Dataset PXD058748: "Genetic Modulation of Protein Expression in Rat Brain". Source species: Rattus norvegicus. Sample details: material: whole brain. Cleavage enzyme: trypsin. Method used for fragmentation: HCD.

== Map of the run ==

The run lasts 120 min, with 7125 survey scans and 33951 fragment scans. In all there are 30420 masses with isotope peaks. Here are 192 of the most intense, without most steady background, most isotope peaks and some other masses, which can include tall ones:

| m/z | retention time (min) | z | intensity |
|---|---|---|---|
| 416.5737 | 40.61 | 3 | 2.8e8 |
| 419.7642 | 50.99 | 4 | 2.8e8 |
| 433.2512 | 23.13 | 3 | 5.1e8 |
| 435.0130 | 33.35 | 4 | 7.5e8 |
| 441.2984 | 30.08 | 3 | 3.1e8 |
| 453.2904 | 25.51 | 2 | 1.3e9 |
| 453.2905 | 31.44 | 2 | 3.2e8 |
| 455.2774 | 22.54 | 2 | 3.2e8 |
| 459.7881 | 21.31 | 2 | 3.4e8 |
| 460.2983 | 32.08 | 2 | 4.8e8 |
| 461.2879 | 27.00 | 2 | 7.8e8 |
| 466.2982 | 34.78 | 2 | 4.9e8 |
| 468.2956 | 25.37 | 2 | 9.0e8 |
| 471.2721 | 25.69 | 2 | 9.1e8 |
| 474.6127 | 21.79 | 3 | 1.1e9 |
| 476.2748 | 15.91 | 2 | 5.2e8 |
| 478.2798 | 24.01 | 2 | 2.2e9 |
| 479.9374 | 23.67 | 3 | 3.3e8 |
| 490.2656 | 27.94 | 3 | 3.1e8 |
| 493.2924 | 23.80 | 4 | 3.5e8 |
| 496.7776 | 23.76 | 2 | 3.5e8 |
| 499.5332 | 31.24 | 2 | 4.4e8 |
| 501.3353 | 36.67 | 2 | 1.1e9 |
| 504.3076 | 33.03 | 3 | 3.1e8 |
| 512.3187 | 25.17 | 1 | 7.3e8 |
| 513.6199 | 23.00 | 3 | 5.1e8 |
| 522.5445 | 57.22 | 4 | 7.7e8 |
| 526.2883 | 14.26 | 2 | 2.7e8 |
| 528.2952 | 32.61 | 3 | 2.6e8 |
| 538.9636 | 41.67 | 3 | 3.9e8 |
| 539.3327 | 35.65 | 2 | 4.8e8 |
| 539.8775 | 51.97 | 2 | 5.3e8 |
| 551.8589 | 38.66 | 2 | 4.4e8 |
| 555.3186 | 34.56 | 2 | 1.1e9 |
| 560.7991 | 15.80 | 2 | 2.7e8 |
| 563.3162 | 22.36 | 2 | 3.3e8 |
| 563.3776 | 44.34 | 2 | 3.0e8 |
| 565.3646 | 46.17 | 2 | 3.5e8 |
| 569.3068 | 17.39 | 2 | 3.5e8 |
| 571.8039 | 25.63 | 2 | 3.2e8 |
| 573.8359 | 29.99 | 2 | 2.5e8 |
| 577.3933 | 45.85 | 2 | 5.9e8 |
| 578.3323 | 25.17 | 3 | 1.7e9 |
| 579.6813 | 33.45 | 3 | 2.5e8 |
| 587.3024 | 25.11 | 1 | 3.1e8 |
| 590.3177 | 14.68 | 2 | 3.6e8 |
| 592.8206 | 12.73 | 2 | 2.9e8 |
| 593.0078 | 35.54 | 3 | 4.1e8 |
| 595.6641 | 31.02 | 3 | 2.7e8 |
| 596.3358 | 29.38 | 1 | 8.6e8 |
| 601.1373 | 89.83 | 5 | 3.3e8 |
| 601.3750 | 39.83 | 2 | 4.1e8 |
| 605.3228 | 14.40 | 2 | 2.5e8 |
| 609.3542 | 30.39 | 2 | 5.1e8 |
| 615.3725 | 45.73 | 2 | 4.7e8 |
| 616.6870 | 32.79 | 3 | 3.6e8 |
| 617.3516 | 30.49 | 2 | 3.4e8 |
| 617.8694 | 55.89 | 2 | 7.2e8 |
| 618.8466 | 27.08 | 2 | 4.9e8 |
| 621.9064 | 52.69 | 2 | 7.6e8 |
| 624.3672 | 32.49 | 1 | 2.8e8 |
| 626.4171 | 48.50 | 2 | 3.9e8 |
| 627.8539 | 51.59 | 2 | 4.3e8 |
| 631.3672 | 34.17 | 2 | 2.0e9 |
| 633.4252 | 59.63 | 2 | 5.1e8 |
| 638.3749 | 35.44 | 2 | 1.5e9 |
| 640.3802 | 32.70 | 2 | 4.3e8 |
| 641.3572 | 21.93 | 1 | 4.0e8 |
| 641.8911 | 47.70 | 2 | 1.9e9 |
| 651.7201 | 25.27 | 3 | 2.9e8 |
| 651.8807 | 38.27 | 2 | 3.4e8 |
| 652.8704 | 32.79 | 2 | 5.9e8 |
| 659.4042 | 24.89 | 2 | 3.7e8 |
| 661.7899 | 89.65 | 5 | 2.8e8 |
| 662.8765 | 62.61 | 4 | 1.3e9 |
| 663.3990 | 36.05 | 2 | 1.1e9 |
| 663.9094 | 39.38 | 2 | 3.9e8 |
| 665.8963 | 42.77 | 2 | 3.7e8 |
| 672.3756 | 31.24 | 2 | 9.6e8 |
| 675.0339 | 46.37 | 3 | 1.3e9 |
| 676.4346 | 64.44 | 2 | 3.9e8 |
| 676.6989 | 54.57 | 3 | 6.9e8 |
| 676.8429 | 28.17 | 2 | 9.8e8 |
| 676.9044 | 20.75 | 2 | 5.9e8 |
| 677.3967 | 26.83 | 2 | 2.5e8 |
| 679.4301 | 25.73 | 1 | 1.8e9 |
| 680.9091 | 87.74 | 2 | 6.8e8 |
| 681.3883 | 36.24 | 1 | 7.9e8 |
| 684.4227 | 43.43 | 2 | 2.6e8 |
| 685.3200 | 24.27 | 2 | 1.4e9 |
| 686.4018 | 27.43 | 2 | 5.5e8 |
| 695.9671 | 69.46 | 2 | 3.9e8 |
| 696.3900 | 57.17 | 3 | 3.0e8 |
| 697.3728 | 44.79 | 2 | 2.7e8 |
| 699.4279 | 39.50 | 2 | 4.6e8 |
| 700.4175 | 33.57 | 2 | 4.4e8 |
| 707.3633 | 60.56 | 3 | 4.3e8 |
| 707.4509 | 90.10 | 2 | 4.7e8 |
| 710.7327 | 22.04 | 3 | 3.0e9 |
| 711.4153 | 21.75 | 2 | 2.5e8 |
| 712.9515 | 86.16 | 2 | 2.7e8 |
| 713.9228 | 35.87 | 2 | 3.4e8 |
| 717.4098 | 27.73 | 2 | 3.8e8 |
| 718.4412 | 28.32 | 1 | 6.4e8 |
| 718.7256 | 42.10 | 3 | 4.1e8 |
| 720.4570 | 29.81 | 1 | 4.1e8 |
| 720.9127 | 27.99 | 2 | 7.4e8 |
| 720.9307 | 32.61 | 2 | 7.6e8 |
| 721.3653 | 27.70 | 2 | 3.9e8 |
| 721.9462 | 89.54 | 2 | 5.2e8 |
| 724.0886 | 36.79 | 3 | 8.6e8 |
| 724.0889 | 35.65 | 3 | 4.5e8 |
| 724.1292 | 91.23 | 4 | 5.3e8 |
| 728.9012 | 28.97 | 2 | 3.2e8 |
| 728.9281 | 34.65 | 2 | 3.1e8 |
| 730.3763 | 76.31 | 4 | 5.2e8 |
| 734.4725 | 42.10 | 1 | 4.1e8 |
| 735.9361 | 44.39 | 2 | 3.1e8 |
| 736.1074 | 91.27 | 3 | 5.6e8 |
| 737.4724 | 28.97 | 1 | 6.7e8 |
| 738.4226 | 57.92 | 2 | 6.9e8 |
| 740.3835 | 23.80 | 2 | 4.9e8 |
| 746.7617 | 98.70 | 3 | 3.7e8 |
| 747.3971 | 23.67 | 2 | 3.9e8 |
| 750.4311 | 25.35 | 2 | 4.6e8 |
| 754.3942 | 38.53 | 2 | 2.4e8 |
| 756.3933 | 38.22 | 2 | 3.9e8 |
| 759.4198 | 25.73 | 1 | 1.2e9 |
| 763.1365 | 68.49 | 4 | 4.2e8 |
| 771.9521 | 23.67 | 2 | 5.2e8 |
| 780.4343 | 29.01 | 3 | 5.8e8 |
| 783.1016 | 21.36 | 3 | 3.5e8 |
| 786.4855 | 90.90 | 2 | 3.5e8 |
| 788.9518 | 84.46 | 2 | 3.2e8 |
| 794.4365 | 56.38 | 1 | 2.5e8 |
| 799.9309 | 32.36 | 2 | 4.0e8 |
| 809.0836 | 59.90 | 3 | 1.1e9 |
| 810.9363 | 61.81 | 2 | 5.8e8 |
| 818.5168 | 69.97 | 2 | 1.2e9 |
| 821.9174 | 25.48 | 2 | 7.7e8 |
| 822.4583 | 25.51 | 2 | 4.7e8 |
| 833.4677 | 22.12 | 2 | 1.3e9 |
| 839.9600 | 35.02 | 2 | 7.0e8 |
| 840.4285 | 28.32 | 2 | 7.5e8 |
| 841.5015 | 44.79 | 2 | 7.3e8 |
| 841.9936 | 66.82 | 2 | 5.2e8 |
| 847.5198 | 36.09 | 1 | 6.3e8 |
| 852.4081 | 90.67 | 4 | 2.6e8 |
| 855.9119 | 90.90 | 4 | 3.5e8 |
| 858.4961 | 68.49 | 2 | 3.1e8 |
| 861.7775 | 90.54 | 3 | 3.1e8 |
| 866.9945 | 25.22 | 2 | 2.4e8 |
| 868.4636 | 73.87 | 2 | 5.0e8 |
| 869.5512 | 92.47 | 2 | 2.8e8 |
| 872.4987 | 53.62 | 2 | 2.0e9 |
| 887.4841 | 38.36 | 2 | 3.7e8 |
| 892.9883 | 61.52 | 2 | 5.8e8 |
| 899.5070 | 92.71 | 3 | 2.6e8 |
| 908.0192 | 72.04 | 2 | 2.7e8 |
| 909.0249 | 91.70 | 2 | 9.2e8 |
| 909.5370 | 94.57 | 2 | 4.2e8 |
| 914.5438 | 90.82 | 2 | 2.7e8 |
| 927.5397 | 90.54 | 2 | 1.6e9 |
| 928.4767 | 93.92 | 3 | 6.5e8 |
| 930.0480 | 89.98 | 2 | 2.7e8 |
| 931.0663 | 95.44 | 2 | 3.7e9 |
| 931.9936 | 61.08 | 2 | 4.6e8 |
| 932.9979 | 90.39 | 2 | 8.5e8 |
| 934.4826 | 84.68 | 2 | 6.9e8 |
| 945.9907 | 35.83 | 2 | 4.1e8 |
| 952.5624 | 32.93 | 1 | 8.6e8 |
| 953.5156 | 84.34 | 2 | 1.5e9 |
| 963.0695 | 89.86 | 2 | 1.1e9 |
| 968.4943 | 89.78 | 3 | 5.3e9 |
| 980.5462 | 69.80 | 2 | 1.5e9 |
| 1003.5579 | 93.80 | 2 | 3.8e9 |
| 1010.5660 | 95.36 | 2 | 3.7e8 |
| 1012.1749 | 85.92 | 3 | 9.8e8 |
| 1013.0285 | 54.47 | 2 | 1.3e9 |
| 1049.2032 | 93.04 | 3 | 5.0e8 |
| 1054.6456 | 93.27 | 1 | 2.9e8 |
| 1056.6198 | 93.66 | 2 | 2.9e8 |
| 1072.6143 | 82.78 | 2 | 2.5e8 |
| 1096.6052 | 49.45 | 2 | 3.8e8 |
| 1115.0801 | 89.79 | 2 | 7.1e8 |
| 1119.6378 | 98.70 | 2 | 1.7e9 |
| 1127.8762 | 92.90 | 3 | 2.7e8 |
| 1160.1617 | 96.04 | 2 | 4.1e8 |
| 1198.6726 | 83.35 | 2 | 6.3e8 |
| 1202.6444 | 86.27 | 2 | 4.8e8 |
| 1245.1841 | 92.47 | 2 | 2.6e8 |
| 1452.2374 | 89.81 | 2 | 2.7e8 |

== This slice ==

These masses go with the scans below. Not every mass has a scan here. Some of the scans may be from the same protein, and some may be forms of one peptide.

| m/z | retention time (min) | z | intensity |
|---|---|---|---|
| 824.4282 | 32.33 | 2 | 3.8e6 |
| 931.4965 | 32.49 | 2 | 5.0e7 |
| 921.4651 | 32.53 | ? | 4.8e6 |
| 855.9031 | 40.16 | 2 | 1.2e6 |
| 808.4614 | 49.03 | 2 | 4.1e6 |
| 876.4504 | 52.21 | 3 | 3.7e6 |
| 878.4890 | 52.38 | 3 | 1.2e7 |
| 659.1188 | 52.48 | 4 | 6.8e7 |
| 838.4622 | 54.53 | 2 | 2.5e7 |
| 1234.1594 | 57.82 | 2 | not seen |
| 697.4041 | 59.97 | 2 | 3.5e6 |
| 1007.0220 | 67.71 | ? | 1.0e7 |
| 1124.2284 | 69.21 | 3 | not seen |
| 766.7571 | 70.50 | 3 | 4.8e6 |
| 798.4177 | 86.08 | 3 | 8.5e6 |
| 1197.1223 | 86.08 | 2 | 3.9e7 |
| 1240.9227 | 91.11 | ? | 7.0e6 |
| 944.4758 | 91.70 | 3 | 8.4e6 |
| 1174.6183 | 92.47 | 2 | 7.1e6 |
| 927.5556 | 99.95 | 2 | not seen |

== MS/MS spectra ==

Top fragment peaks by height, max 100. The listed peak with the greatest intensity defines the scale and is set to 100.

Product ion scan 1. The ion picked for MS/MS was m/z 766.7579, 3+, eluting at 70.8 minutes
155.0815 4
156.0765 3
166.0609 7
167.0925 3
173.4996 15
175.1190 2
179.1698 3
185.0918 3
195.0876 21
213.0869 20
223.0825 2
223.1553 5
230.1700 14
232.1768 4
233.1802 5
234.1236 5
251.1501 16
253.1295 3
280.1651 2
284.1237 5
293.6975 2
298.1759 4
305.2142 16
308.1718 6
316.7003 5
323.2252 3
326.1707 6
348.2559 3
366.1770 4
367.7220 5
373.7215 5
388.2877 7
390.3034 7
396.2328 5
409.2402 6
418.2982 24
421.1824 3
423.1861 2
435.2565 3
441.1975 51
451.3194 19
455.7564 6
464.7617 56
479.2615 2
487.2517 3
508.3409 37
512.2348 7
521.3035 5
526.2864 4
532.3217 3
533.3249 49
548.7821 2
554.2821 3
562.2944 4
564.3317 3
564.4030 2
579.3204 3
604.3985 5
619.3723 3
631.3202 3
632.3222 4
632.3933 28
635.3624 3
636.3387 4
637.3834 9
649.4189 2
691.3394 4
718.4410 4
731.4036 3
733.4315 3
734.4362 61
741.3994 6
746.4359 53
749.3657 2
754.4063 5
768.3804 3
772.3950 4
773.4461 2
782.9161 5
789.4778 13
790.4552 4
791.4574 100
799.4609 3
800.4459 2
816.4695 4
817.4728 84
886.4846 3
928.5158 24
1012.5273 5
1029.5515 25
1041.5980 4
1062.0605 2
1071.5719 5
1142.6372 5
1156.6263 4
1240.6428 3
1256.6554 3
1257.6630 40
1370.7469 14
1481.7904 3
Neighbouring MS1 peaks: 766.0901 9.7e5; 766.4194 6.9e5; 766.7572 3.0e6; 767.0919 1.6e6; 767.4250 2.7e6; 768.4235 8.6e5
Potential peptides:
1) (tmtpro)-LDVNAPDIDIHGPEGK(tmtpro), 0.99
Peaks accounted for: internal-GP 155.08; internal-HG-CO 167.09; internal-PD-CO 185.09; internal-HG 195.09; internal-PD 213.09; internal-IH-CO 223.16; internal-IH 251.15; internal-APD 284.12; whole tag 305.21; internal-IHG 308.17; internal-PDI 326.17; internal-DIH 366.18; y4++ 367.72; a1 390.30; y5++ 396.23; b1 418.30; internal-HGPE 421.18; internal-PDID 441.20; y1 451.32; y6-H2O++ 455.76; y6++ 464.76; internal-IDIH 479.26; y2 508.34; y7++ 521.30; b2 533.32; internal-PDIDI 554.28; a3 604.40; y3-H2O 619.37; b3 632.39; y9++ 635.36; y3 637.38; internal-PDIDIH 691.34; a4 718.44; y4 734.44; y11++ 741.40; b4 746.44; b11++ 754.41; y5-H2O 773.45; b12++ 782.92; a5 789.48; y5 791.46; b5-H2O 799.46; b5-NH3 800.45; b5 817.47; y6 928.52; b7-NH3 1012.53; b7 1029.55; y7 1041.60; b8 1142.64; y8 1156.63; b9-NH3 1240.64; b9 1257.66; b10 1370.75; y11 1481.79

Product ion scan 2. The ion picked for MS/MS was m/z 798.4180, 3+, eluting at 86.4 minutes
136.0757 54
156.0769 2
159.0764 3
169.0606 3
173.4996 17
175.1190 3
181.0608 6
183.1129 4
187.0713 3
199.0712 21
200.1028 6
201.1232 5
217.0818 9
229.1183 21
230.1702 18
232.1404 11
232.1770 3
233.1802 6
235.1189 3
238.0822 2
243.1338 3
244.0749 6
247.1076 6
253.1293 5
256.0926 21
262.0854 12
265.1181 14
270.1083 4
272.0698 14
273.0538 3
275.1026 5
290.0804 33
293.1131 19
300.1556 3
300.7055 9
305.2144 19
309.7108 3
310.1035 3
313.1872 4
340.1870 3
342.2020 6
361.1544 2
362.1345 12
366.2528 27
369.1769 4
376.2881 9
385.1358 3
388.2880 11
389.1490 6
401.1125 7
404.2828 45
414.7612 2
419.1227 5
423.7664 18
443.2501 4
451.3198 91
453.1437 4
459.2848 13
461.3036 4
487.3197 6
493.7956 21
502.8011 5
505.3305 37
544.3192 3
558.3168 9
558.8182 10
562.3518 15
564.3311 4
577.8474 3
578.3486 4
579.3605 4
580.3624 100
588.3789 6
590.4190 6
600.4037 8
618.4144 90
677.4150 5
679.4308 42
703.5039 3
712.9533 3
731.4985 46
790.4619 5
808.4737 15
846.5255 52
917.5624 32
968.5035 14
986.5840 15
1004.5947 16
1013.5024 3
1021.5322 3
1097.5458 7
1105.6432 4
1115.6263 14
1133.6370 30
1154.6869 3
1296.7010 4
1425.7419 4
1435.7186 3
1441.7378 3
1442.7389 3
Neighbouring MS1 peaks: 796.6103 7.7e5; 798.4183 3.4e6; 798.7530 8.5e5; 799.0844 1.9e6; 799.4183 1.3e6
Potential peptides:
1) (tmtpro)-VTLLDASEYEC(cam)EVEK(tmtpro), 0.99
Peaks accounted for: Imm-Y 136.08; internal-AS 159.08; internal-DA 187.07; internal-SE-H2O 199.07; internal-LD-CO 201.12; internal-SE 217.08; internal-LD 229.12; internal-EC(cam)-CO 262.09; internal-EY-CO 265.12; internal-EC(cam)-H2O 272.07; internal-EY-H2O 275.10; internal-EC(cam) 290.08; internal-EY 293.11; internal-LDA 300.16; whole tag 305.21; internal-LLD 342.20; a1 376.29; internal-C(cam)EV 389.15; internal-EC(cam)E-H2O 401.11; b1 404.28; internal-EC(cam)E 419.12; internal-TLLD 443.25; y1 451.32; internal-YEC(cam) 453.14; b2-H2O 487.32; b2 505.33; y2-H2O 562.35; y2 580.36; a3 590.42; b3-H2O 600.40; b3 618.41; y3 679.43; a4 703.50; b4 731.50; y4-H2O 790.46; y4 808.47; b5 846.53; b6 917.56; y5 968.50; b7-H2O 986.58; b7 1004.59; y6 1097.55; a8 1105.64; b8-H2O 1115.63; b8 1133.64; b9 1296.70; b10 1425.74

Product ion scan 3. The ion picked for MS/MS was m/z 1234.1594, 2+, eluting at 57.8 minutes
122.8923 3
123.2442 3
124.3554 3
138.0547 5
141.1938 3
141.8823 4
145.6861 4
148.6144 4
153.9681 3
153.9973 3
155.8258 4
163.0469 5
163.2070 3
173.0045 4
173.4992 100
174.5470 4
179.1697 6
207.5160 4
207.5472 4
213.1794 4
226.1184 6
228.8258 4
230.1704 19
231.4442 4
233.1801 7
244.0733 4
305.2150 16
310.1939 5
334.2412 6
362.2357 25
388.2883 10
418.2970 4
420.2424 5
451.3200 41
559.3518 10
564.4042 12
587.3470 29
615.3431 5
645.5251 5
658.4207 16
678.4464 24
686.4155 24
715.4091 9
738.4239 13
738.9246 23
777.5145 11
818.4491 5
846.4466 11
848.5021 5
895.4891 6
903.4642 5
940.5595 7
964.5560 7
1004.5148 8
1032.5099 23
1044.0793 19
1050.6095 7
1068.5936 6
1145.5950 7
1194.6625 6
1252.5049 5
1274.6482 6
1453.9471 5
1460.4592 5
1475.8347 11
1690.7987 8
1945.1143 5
Potential peptides:
1) (tmtpro)-GPQVC(cam)GELQGSGTDVNLK(tmtpro), 0.99
Peaks accounted for: whole tag 305.22; a1 334.24; b1 362.24; y1 451.32; a3 559.35; y2 564.40; b3 587.35; a4 658.42; y3 678.45; b4 686.42; y4 777.51; a5 818.45; b5 846.45; b6 903.46; a7 1004.51; b7 1032.51; y7 1050.61; b8 1145.60; y9 1194.66; b14 1690.80

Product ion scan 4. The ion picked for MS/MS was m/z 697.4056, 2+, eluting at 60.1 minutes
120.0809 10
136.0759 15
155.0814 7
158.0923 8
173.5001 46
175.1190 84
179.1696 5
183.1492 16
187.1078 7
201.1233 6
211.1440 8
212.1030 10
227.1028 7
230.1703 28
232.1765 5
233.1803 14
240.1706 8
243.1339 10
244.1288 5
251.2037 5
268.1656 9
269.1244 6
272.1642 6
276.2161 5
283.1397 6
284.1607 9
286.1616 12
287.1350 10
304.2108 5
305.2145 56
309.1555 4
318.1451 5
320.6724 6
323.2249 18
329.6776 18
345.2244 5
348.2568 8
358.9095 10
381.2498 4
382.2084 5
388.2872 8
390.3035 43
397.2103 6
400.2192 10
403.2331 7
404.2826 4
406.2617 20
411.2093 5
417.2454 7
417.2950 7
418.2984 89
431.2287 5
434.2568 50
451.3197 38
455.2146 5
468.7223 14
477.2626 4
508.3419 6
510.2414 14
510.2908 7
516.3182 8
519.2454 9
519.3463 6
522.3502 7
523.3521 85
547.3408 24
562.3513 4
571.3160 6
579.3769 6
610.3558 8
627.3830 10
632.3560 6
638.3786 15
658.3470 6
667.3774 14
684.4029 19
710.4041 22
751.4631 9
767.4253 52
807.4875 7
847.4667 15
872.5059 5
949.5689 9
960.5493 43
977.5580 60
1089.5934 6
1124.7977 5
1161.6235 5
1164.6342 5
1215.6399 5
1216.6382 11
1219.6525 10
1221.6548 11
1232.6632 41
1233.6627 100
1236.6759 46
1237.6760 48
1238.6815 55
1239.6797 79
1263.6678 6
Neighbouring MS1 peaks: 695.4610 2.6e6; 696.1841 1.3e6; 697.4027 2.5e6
Potential peptides:
1) (tmtpro)-EIYGPILER, 0.80
Peaks accounted for: Imm-Y 136.08; y1-NH3 158.09; y1 175.12; internal-GPI 268.17; y2-NH3 287.14; whole tag 305.21; internal-YGP 318.15; internal-GPIL 381.25; y3-NH3 400.22; a1 406.26; y3 417.25; internal-IYGP 431.23; b1 434.26; a2 519.35; b2 547.34; y5-NH3 610.36; y5 627.38; y6-NH3 667.38; y6 684.40; b3 710.40; b4 767.43; y7 847.47; a6 949.57; y8 960.55; b6 977.56

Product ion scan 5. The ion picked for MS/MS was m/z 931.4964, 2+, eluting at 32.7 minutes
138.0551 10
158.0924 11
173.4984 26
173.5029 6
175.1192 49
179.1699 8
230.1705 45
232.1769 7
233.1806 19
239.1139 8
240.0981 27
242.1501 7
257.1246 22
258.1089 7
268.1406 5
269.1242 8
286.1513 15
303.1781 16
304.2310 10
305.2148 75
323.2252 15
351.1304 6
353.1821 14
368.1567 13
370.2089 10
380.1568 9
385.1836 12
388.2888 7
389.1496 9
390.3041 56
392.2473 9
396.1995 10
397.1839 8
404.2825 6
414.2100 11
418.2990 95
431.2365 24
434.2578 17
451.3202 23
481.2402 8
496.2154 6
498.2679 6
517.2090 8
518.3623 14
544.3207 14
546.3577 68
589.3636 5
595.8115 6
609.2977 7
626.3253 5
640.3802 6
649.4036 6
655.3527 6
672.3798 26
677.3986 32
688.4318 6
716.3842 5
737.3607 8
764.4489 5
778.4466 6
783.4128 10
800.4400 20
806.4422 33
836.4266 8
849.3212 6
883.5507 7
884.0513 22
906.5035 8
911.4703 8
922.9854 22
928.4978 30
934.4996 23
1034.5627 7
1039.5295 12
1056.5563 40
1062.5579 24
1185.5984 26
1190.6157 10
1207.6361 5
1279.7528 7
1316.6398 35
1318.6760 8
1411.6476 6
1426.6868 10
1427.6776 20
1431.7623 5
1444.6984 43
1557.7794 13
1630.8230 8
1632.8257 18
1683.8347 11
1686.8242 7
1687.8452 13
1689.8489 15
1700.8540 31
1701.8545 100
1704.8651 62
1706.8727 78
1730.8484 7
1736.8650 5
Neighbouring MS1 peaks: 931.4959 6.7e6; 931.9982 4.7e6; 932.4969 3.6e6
Potential peptides:
1) (tmtpro)-LQMEQQQQLQQR, 0.99
Peaks accounted for: y1-NH3 158.09; y1 175.12; internal-EQ-H2O 240.10; internal-QL 242.15; internal-QQ 257.12; internal-EQ 258.11; y2-NH3 286.15; y2 303.18; whole tag 305.21; internal-QQL 370.21; internal-QQQ 385.18; internal-QME 389.15; a1 390.30; y3-NH3 414.21; b1 418.30; y3 431.24; internal-QQQL 498.27; internal-QMEQ 517.21; a2 518.36; y4 544.32; b2 546.36; a3 649.40; y5-NH3 655.35; y5 672.38; b3 677.40; a4 778.45; y6-NH3 783.41; y6 800.44; b4 806.44; a5 906.50; y7-NH3 911.47; parent-NH3++ 922.99; y7 928.50; b5 934.50; a6 1034.56; y8-NH3 1039.53; y8 1056.56; b6 1062.56; y9 1185.60; b7 1190.62; y10 1316.64; b8 1318.68; y11-H2O 1426.69; y11-NH3 1427.68; b9 1431.76; y11 1444.70

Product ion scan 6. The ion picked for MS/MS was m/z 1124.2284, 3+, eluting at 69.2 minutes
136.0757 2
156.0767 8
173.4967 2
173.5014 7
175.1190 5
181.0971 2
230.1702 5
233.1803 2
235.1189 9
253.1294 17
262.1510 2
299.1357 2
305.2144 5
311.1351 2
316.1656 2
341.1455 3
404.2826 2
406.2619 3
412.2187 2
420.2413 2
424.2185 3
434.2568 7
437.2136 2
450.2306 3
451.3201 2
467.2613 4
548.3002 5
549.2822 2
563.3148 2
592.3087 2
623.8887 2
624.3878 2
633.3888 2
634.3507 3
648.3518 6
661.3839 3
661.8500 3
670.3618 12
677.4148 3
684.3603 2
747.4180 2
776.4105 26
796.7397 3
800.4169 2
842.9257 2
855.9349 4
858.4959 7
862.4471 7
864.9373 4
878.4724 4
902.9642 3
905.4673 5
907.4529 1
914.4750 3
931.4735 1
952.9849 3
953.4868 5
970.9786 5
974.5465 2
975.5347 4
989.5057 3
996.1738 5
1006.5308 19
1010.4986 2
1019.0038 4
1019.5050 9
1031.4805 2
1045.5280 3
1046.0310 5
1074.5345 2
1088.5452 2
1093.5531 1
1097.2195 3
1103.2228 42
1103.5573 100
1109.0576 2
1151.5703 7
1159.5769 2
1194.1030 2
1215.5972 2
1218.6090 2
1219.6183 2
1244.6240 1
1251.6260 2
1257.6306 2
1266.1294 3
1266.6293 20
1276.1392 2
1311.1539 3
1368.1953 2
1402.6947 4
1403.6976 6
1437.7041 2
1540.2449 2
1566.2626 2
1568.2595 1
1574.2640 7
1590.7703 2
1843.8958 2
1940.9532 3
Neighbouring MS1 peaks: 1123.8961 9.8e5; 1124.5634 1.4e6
Potential peptides:
1) (tmtpro)-ENLDPSNLM(ox)PPPNQTPSPDQPFALSTSR, 0.90
Peaks accounted for: y1 175.12; y2 262.15; internal-PSN 299.14; whole tag 305.21; internal-PFA 316.17; internal-PDQ 341.15; a1 406.26; internal-PSNL 412.22; b1 434.26; internal-PPNQ 437.21; y4 450.23; b2 548.30; y5 563.31; a3 633.39; y6 634.35; b3 661.38; b4 776.41; y8 878.47; y9-NH3 989.51; y9 1006.53; y19-NH3++ 1010.50; y19++ 1019.00; b7 1074.53; y10-H2O 1103.56; y11 1218.61; y11 isotope 1219.62; y13 1402.69; y13 isotope 1403.70

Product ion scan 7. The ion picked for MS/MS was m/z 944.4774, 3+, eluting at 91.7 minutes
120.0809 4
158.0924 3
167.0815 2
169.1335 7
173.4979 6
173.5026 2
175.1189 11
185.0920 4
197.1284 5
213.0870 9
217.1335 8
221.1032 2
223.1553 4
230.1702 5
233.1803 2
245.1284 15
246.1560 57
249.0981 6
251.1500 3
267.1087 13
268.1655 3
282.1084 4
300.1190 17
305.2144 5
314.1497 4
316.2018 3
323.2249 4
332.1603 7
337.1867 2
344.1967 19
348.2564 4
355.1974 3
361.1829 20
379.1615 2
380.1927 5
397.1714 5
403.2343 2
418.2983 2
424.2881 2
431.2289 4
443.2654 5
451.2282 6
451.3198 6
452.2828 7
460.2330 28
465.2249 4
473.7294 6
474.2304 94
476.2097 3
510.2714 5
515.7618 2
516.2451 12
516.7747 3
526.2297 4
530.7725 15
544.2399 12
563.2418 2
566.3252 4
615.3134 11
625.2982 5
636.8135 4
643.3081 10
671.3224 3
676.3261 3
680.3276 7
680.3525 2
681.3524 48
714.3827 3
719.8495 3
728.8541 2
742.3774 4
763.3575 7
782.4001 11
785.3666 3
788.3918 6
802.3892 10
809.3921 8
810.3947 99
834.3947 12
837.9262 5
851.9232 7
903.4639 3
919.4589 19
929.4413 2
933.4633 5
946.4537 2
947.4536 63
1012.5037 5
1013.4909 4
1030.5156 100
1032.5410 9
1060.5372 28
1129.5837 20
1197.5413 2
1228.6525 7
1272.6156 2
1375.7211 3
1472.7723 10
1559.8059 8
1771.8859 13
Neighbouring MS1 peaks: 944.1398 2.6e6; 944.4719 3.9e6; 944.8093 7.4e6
Potential peptides:
1) (tmtpro)-FNDEHIPDSPFVVPVASLSDDAR, 0.99
Peaks accounted for: Imm-F 120.08; y1-NH3 158.09; internal-SP-H2O 167.08; internal-VP-CO 169.13; y1 175.12; internal-SP 185.09; internal-VP 197.13; internal-PD 213.09; internal-PF-CO 217.13; internal-HI-CO 223.16; internal-PF 245.13; y2 246.16; internal-EH-H2O 249.10; internal-HI 251.15; internal-EH 267.11; internal-PVA 268.17; internal-PDS-H2O 282.11; internal-PDS 300.12; whole tag 305.21; internal-SPF-H2O 314.15; internal-SPF 332.16; internal-PFV 344.20; internal-PVAS 355.20; y3 361.18; internal-EHI 380.19; internal-PDSP 397.17; a1 424.29; internal-SPFV 431.23; internal-PFVV 443.27; b1 452.28; b5-H2O++ 465.22; b5++ 474.23; y4 476.21; y10++ 515.76; b6++ 530.77; internal-PDSPF 544.24; y5 563.24; b2 566.33; b8++ 636.81; internal-PDSPFV 643.31; b9-H2O++ 671.32; y6 676.33; b9++ 680.33; b3 681.35; b10-H2O++ 719.85; b10++ 728.85; y7 763.36; a4 782.40; b11++ 802.39; b4 810.39; y8 834.39; y16++ 837.93; b12++ 851.92; a5 919.46; b5-H2O 929.44; y9 933.46; b5 947.45; y10-H2O 1012.50; y10-NH3 1013.49; y10 1030.52; a6 1032.54; b6 1060.54; y11 1129.58; y12 1228.65; b8 1272.62; y13 1375.72; y14 1472.77; y15 1559.81; y17 1771.89

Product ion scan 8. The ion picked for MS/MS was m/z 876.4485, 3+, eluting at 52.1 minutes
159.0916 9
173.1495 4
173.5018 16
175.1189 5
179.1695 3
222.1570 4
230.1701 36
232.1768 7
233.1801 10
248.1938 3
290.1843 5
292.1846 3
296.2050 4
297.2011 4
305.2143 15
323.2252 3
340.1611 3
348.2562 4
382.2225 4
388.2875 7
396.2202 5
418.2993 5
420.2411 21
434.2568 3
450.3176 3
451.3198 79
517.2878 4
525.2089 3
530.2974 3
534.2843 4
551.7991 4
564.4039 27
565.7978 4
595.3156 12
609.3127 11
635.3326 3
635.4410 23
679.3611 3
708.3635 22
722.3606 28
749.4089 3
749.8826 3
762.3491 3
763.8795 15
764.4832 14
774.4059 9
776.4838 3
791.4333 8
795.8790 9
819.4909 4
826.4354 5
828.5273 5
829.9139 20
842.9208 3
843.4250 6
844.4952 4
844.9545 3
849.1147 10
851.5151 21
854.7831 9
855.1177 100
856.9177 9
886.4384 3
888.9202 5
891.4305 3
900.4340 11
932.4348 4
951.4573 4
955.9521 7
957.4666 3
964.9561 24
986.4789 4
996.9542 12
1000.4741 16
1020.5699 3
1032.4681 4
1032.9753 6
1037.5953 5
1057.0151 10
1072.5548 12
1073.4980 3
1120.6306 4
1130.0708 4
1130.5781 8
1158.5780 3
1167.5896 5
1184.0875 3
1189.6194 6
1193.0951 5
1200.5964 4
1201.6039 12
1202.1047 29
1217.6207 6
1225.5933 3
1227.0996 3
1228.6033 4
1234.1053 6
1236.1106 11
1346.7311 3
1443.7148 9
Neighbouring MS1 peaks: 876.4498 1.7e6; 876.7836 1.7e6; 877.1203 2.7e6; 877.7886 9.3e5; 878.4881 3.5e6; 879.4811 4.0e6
Potential peptides:
1) (tmtpro)-DNTRPGANSPEM(ox)WSEAIK(tmtpro), 0.99
Peaks accounted for: Imm-W 159.09; whole tag 305.21; internal-PGAN 340.16; internal-RPGA 382.22; b4++ 396.22; b1 420.24; y1 451.32; b2 534.28; y2 564.40; b8++ 565.80; b9++ 609.31; b3 635.33; y3 635.44; b11++ 722.36; y4 764.48; b4-NH3 774.41; b4 791.43; b12++ 795.88; y5 851.52; parent-CH4SO+++ 855.12; b13++ 888.92; b14++ 932.43; b15++ 996.95; y6-NH3 1020.57; b16++ 1032.47; b16++ isotope 1032.98; y6 1037.60; y7-CH4SO 1120.63; b8 1130.58; a9 1189.62; b9-NH3 1200.60; b9 1217.62; y9-CH4SO 1346.73; b11 1443.71

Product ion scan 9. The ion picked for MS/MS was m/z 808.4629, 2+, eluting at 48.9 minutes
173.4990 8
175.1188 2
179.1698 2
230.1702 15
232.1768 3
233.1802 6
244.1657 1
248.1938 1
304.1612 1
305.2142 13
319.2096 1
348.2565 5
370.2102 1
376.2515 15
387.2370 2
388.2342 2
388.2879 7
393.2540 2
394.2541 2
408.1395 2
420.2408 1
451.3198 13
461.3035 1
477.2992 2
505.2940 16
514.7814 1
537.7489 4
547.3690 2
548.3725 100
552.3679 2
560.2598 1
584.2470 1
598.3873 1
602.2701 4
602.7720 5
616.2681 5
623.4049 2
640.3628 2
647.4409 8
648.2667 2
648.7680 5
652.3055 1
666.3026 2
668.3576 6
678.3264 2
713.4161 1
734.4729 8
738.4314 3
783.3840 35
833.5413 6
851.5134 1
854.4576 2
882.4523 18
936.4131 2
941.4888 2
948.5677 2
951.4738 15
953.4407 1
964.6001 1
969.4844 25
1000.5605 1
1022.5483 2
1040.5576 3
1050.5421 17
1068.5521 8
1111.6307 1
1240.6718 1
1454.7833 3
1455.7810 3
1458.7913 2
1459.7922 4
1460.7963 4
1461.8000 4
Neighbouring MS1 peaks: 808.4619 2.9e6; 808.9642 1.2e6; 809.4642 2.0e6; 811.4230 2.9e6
Potential peptides:
1) (tmtpro)-AEYDVSVPK(tmtpro), 0.99
Peaks accounted for: whole tag 305.21; a1 348.26; b1 376.25; internal-EYD 408.14; y1 451.32; a2 477.30; b2 505.29; y2 548.37; a3 640.36; y3 647.44; b3 668.36; y4 734.47; b4 783.38; y5 833.54; a5 854.46; b5 882.45; a6 941.49; y6 948.57; b6-H2O 951.47; b6 969.48; a7 1040.56; b7-H2O 1050.54; b7 1068.55; y7 1111.63; y8 1240.67

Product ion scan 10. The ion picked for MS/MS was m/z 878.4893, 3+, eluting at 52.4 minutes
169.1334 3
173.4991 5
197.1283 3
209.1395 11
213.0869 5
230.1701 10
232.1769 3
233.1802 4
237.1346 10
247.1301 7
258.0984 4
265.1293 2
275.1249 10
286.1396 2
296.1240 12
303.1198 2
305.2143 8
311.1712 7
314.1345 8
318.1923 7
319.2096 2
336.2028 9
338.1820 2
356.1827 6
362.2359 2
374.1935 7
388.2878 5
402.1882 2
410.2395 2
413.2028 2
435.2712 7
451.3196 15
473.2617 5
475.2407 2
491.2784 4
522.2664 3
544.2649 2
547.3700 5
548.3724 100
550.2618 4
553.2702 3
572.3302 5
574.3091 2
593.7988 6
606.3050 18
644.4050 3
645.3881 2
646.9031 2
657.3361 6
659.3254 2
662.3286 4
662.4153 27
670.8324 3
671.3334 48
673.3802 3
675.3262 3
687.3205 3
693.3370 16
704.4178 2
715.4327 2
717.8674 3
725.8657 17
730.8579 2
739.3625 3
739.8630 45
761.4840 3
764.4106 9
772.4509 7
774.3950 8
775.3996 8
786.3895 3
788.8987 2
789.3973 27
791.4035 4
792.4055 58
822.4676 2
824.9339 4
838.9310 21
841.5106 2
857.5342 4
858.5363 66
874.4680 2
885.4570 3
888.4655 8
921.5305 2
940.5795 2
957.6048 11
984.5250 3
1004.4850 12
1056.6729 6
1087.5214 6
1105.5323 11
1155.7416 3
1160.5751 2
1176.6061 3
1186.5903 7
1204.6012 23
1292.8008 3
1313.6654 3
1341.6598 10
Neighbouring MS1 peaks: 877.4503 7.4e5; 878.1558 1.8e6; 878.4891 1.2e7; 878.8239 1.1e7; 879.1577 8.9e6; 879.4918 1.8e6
Potential peptides:
1) (tmtpro)-GEDSVPDTVHHVVVPVNPK(tmtpro), 0.99
Peaks accounted for: internal-VP-CO 169.13; internal-VP 197.13; internal-VH-CO 209.14; internal-PD 213.09; internal-VH 237.13; internal-HH-CO 247.13; internal-HH 275.12; internal-PDT-H2O 296.12; whole tag 305.21; internal-PVN 311.17; internal-PDT 314.13; internal-HVV 336.20; internal-TVH 338.18; b1 362.24; internal-VHH 374.19; internal-VPVN 410.24; internal-VPDT 413.20; internal-HVVV 435.27; y1 451.32; internal-VHHV 473.26; internal-TVHH 475.24; b2 491.28; y2 548.37; internal-PDTVH 550.26; b3 606.31; y3-H2O 644.41; y3-NH3 645.39; y9++ 646.90; b10-H2O++ 662.33; y3 662.42; b10++ 671.33; b4-H2O 675.33; internal-PDTVHH 687.32; b4 693.34; y10++ 715.43; b11-H2O++ 730.86; b11++ 739.86; y4 761.48; a5 764.41; b5-H2O 774.40; b12++ 789.40; b5 792.41; b13++ 838.93; y5-NH3 841.51; y5 858.54; b14++ 888.47; y14++ 921.53; y6-NH3 940.58; y6 957.60; b7 1004.49; y7 1056.67; b8-H2O 1087.52; b8 1105.53; y8 1155.74; a9 1176.61; b9-H2O 1186.59; b9 1204.60; y9 1292.80; a10 1313.67; b10 1341.66

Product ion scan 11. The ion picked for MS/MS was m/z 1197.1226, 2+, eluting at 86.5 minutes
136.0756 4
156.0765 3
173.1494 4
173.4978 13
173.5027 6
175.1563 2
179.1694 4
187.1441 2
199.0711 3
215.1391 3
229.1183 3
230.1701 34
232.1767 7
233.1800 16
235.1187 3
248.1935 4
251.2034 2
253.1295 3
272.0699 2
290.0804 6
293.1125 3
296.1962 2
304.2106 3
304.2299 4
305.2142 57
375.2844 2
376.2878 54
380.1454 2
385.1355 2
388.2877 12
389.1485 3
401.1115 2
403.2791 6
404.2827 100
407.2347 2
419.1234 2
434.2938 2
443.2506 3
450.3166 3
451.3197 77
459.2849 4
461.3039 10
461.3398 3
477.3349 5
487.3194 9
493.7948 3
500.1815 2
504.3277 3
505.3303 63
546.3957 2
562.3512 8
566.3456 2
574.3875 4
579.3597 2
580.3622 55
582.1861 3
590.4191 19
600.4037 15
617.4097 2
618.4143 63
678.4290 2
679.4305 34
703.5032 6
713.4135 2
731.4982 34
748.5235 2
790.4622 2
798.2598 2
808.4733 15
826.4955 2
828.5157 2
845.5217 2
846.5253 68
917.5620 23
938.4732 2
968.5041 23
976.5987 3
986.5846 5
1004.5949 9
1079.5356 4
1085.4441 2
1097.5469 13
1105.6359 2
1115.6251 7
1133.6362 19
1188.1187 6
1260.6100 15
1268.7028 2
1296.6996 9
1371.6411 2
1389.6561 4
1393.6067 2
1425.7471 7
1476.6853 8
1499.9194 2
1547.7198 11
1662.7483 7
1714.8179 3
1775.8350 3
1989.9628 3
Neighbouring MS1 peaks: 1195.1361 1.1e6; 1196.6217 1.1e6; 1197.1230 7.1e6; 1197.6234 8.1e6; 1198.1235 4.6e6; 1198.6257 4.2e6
Same neutral mass as scan 2, at another charge and at about the same time. Recurring here: that scan's b9, b10, y1, y2, y3, y4, y5 and y6.
Potential peptides:
1) (tmtpro)-VTLLDASEYEC(cam)EVEK(tmtpro), 0.99
Peaks accounted for: Imm-Y 136.08; internal-TL-CO 187.14; internal-TL 215.14; internal-LD 229.12; internal-EC(cam)-H2O 272.07; internal-EC(cam) 290.08; internal-EY 293.11; whole tag 305.21; a1 376.29; internal-SEY 380.15; internal-C(cam)EV 389.15; internal-EC(cam)E-H2O 401.11; b1 404.28; internal-EC(cam)E 419.12; y1-NH3 434.29; internal-TLLD 443.25; y1 451.32; a2 477.33; b2-H2O 487.32; b2 505.33; y2-H2O 562.35; y2 580.36; internal-EYEC(cam) 582.19; a3 590.42; b3-H2O 600.40; b3 618.41; y3 679.43; a4 703.50; b4 731.50; y4-H2O 790.46; y4 808.47; b5-H2O 828.52; b5 846.53; b6 917.56; y5 968.50; a7 976.60; b7-H2O 986.58; b7 1004.59; y6-H2O 1079.54; y6 1097.55; a8 1105.64; b8-H2O 1115.63; b8 1133.64; parent-H2O++ 1188.12; y7 1260.61; a9 1268.70; b9 1296.70; y8-H2O 1371.64; y8 1389.66; b10 1425.75; y9 1476.69; y10 1547.72; y11 1662.75; b12 1714.82; y12 1775.84; y14 1989.96

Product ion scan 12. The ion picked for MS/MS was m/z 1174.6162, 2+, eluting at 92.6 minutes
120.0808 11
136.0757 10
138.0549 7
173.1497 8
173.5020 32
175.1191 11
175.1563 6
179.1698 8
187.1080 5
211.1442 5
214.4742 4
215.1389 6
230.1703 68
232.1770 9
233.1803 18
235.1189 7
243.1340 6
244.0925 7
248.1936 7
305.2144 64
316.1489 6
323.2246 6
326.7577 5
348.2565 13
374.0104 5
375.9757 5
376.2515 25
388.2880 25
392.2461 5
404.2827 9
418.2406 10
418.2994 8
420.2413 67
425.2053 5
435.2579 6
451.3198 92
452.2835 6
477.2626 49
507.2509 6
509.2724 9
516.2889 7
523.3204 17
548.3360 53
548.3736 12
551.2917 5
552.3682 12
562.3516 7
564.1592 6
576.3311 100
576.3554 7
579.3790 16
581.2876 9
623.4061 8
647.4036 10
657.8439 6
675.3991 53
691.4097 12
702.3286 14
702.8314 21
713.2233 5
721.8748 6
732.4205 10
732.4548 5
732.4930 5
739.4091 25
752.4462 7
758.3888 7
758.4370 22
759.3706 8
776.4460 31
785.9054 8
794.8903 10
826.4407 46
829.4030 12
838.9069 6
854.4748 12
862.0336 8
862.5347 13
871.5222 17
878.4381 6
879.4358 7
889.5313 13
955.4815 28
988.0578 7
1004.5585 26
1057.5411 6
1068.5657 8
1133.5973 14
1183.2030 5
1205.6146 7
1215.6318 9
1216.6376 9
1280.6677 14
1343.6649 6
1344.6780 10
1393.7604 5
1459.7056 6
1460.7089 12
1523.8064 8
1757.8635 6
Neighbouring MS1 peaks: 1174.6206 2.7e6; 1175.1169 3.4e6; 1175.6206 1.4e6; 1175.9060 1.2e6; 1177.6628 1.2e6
Potential peptides:
1) (tmtpro)-DGVVTIDEFIESC(cam)QK(tmtpro), 0.99
Peaks accounted for: Imm-F 120.08; internal-TI 215.14; internal-IE 243.13; whole tag 305.21; a1 392.25; b1 420.24; y1 451.32; b2 477.26; a3 548.34; y2-NH3 562.35; b3 576.33; y2 579.38; a4 647.40; b4 675.40; y3 739.41; b5-H2O 758.44; b5 776.45; y4 826.44; b6-H2O 871.52; y12-NH3++ 878.44; b6 889.53; y5 955.48; b7 1004.56; y6 1068.57; b8 1133.60; y7 1215.63; y7 isotope 1216.64; b9 1280.67; y8 1344.68; b10 1393.76; y9 1459.71

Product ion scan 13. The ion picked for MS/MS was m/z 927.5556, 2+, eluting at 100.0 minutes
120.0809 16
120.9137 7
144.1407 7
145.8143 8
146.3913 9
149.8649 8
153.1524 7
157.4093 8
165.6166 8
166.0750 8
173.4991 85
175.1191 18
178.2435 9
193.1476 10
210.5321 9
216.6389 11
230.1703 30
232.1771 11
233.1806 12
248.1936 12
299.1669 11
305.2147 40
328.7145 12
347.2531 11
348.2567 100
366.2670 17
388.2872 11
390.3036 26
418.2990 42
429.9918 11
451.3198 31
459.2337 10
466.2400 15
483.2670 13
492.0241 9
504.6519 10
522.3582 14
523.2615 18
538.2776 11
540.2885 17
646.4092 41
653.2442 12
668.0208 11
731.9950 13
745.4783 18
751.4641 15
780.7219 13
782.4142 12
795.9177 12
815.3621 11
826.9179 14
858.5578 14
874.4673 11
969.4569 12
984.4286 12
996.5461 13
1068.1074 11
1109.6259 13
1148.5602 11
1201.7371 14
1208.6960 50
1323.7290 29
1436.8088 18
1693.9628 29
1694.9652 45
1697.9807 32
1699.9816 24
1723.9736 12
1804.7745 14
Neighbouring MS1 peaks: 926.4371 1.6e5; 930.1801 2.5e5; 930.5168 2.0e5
Potential peptides:
1) (tmtpro)-LLDVLTLELGPGGPR, 0.99
Peaks accounted for: y1 175.12; whole tag 305.21; a1 390.30; b1 418.30; y5-NH3 466.24; y5 483.27; y6-NH3 523.26; y6 540.29; b3 646.41; b4 745.48; y8 782.41; b5 858.56; y10 996.55; y11 1109.63; b8 1201.74; y12 1208.70; y13 1323.73; y14 1436.81

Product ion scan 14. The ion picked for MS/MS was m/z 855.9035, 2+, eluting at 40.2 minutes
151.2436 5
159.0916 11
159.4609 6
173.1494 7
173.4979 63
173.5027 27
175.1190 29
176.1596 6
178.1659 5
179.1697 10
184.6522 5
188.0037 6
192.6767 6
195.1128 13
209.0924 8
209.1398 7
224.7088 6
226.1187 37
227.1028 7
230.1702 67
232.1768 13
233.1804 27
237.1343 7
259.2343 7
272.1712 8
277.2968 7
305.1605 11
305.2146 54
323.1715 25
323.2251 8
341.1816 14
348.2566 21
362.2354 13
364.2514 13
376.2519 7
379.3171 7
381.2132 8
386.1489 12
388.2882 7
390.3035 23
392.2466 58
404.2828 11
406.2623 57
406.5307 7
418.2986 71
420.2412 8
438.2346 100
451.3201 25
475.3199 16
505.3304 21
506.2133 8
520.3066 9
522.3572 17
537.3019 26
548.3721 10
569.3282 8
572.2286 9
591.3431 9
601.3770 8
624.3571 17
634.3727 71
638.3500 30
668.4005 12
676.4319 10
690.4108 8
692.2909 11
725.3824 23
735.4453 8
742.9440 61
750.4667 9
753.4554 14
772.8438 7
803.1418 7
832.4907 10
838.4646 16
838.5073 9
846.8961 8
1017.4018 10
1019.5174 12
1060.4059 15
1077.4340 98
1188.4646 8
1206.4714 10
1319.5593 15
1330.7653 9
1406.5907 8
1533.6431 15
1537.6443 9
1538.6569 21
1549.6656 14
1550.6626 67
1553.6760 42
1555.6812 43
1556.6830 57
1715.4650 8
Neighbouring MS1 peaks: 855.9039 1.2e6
Potential peptides:
1) (tmtpro)-SIEPQC(cam)WNC(cam)GR, 0.85
Peaks accounted for: Imm-W 159.09; y1 175.12; whole tag 305.21; a1 364.25; internal-PQC(cam) 386.15; b1 392.25; b2 505.33; y4 506.21; internal-PQC(cam)W 572.23; b3 634.37; y5 692.29; parent-H2O++ 846.90; b6 1019.52; y8-NH3 1060.41; y8 1077.43; y9-H2O 1188.46; y9 1206.47; y10 1319.56

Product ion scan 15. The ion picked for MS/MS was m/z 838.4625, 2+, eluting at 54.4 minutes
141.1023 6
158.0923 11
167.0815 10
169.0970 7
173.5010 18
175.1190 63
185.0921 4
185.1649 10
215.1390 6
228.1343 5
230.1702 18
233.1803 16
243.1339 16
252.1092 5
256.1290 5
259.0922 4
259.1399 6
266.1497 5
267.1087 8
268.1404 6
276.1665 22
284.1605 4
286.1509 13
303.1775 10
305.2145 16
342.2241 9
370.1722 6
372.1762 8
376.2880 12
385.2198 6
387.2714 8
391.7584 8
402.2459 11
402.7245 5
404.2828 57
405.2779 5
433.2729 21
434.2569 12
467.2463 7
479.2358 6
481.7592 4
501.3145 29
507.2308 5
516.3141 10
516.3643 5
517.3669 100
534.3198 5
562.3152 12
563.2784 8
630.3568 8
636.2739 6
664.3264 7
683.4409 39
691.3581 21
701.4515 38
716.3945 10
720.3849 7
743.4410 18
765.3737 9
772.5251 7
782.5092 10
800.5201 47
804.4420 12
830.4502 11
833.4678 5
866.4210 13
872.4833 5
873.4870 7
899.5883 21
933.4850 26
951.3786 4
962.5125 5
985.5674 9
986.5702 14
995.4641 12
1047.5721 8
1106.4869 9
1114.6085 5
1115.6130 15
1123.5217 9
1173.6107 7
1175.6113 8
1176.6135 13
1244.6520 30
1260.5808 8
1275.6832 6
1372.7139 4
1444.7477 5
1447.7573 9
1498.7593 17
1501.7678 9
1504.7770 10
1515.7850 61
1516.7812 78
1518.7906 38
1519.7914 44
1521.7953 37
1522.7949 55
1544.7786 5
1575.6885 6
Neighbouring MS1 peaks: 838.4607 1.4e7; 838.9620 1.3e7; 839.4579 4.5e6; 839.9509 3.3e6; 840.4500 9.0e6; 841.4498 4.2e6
Potential peptides:
1) (tmtpro)-QEEIEIEVVQR, 0.99
Peaks accounted for: y1-NH3 158.09; y1 175.12; y2-NH3 286.15; y2 303.18; whole tag 305.21; y3-NH3 385.22; y3 402.25; a1 405.28; b1 433.27; y4 501.31; a2 534.32; b2 562.32; y5 630.36; b3 691.36; y6 743.44; b4 804.44; y7 872.48; b5 933.49; y8 985.57; y9 1114.61; b7 1175.61
Further peaks fit a co-eluting peptide: (tmtpro)-EAGSAIEAEELVR [z=2] - y3 387.27; y4 516.31; y6 716.39; b5 720.38; b6 833.47; b7 962.51; y11 1173.61; y12 1244.65

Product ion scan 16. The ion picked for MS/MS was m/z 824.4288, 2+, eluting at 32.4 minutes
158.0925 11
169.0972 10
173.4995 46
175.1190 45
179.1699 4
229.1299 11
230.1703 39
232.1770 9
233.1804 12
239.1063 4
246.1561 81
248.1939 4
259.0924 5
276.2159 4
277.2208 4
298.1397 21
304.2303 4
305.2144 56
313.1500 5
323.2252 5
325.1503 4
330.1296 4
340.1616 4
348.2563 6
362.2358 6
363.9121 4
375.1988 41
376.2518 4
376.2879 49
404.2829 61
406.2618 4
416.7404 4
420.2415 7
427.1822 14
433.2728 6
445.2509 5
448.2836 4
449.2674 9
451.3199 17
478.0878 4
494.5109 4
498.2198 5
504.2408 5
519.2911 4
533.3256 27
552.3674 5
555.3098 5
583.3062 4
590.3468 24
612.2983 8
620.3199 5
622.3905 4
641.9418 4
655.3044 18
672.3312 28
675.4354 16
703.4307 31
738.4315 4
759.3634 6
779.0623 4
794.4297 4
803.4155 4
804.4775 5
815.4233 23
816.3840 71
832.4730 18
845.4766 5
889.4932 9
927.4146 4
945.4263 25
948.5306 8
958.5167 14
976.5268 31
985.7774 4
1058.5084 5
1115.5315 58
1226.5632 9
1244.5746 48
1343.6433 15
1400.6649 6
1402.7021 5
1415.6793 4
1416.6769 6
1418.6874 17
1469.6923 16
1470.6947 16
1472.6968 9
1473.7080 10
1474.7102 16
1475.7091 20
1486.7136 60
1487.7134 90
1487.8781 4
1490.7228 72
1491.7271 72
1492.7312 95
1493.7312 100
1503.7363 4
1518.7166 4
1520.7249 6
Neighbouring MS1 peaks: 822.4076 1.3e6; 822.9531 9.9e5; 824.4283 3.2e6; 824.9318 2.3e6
Potential peptides:
1) (tmtpro)-VEGIEGSPAEEAR, 0.99
Peaks accounted for: y1-NH3 158.09; internal-PA 169.10; y1 175.12; y2-NH3 229.13; y2 246.16; internal-EE 259.09; internal-PAE 298.14; whole tag 305.21; internal-GSPA 313.15; internal-AEE 330.13; y3 375.20; a1 376.29; b1 404.28; internal-PAEE 427.18; internal-PAEEA 498.22; y4 504.24; b2 533.33; b3 590.35; y6-NH3 655.30; y6 672.33; a4 675.44; b4 703.43; y7 759.36; a5 804.48; parent-H2O++ 815.42; y8 816.38; b5 832.47; b6 889.49; y9-H2O 927.41; y9 945.43; a7 948.53; b7-H2O 958.52; b7 976.53; y10 1058.51; y11 1115.53; y12-H2O 1226.56; y12 1244.57; b11 1402.70

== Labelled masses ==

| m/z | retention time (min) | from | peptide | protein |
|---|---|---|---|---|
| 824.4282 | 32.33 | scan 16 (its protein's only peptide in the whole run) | (tmtpro)-VEGIEGSPAEEAR | Lrba (rests on one peptide) |
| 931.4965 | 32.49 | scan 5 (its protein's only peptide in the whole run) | (tmtpro)-LQMEQQQQLQQR | Tomm22 (rests on one peptide) |
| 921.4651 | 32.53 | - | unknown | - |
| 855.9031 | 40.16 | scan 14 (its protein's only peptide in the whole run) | (tmtpro)-SIEPQC(cam)WNC(cam)GR | Hscb (rests on one peptide) |
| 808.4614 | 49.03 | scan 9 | (tmtpro)-AEYDVSVPK(tmtpro) | Ahnak |
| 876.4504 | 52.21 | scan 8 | (tmtpro)-DNTRPGANSPEM(ox)WSEAIK(tmtpro) | Ddx1 |
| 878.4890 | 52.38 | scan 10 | (tmtpro)-GEDSVPDTVHHVVVPVNPK(tmtpro) | Ddx1 |
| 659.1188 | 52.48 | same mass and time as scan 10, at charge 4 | (tmtpro)-GEDSVPDTVHHVVVPVNPK(tmtpro) | Ddx1 |
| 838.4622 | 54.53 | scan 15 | (tmtpro)-QEEIEIEVVQR | Flot2 |
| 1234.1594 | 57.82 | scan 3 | (tmtpro)-GPQVC(cam)GELQGSGTDVNLK(tmtpro) | Ahnak |
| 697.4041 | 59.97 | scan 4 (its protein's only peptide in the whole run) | (tmtpro)-EIYGPILER (uncertain) | Aass, if the peptide is right (rests on one peptide) |
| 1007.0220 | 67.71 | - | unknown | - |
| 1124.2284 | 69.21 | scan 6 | (tmtpro)-ENLDPSNLM(ox)PPPNQTPSPDQPFALSTSR | Hccs |
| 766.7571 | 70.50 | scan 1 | (tmtpro)-LDVNAPDIDIHGPEGK(tmtpro) | Ahnak |
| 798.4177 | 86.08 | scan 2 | (tmtpro)-VTLLDASEYEC(cam)EVEK(tmtpro) | Epb41l1 |
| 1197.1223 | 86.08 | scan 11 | (tmtpro)-VTLLDASEYEC(cam)EVEK(tmtpro) | Epb41l1 |
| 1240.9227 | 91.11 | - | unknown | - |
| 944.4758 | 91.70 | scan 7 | (tmtpro)-FNDEHIPDSPFVVPVASLSDDAR | Flnc |
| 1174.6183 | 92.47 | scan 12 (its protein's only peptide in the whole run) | (tmtpro)-DGVVTIDEFIESC(cam)QK(tmtpro) | Kcnip4 (rests on one peptide) |
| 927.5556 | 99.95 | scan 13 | (tmtpro)-LLDVLTLELGPGGPR | Grin2c |

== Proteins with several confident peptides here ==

- Scans 1, 3 and 9: 3 peptides of AHNAK nucleoprotein (Ahnak, A0ABK0LFP9). These scans cover residues 1618-1626, 2695-2710 and 5228-5245 of its 5678 residues.
- Scans 8 and 10: 2 peptides of ATP-dependent RNA helicase DDX1 (Ddx1, Q641Y8). These scans cover residues 433-451 and 473-490 of its 740 residues.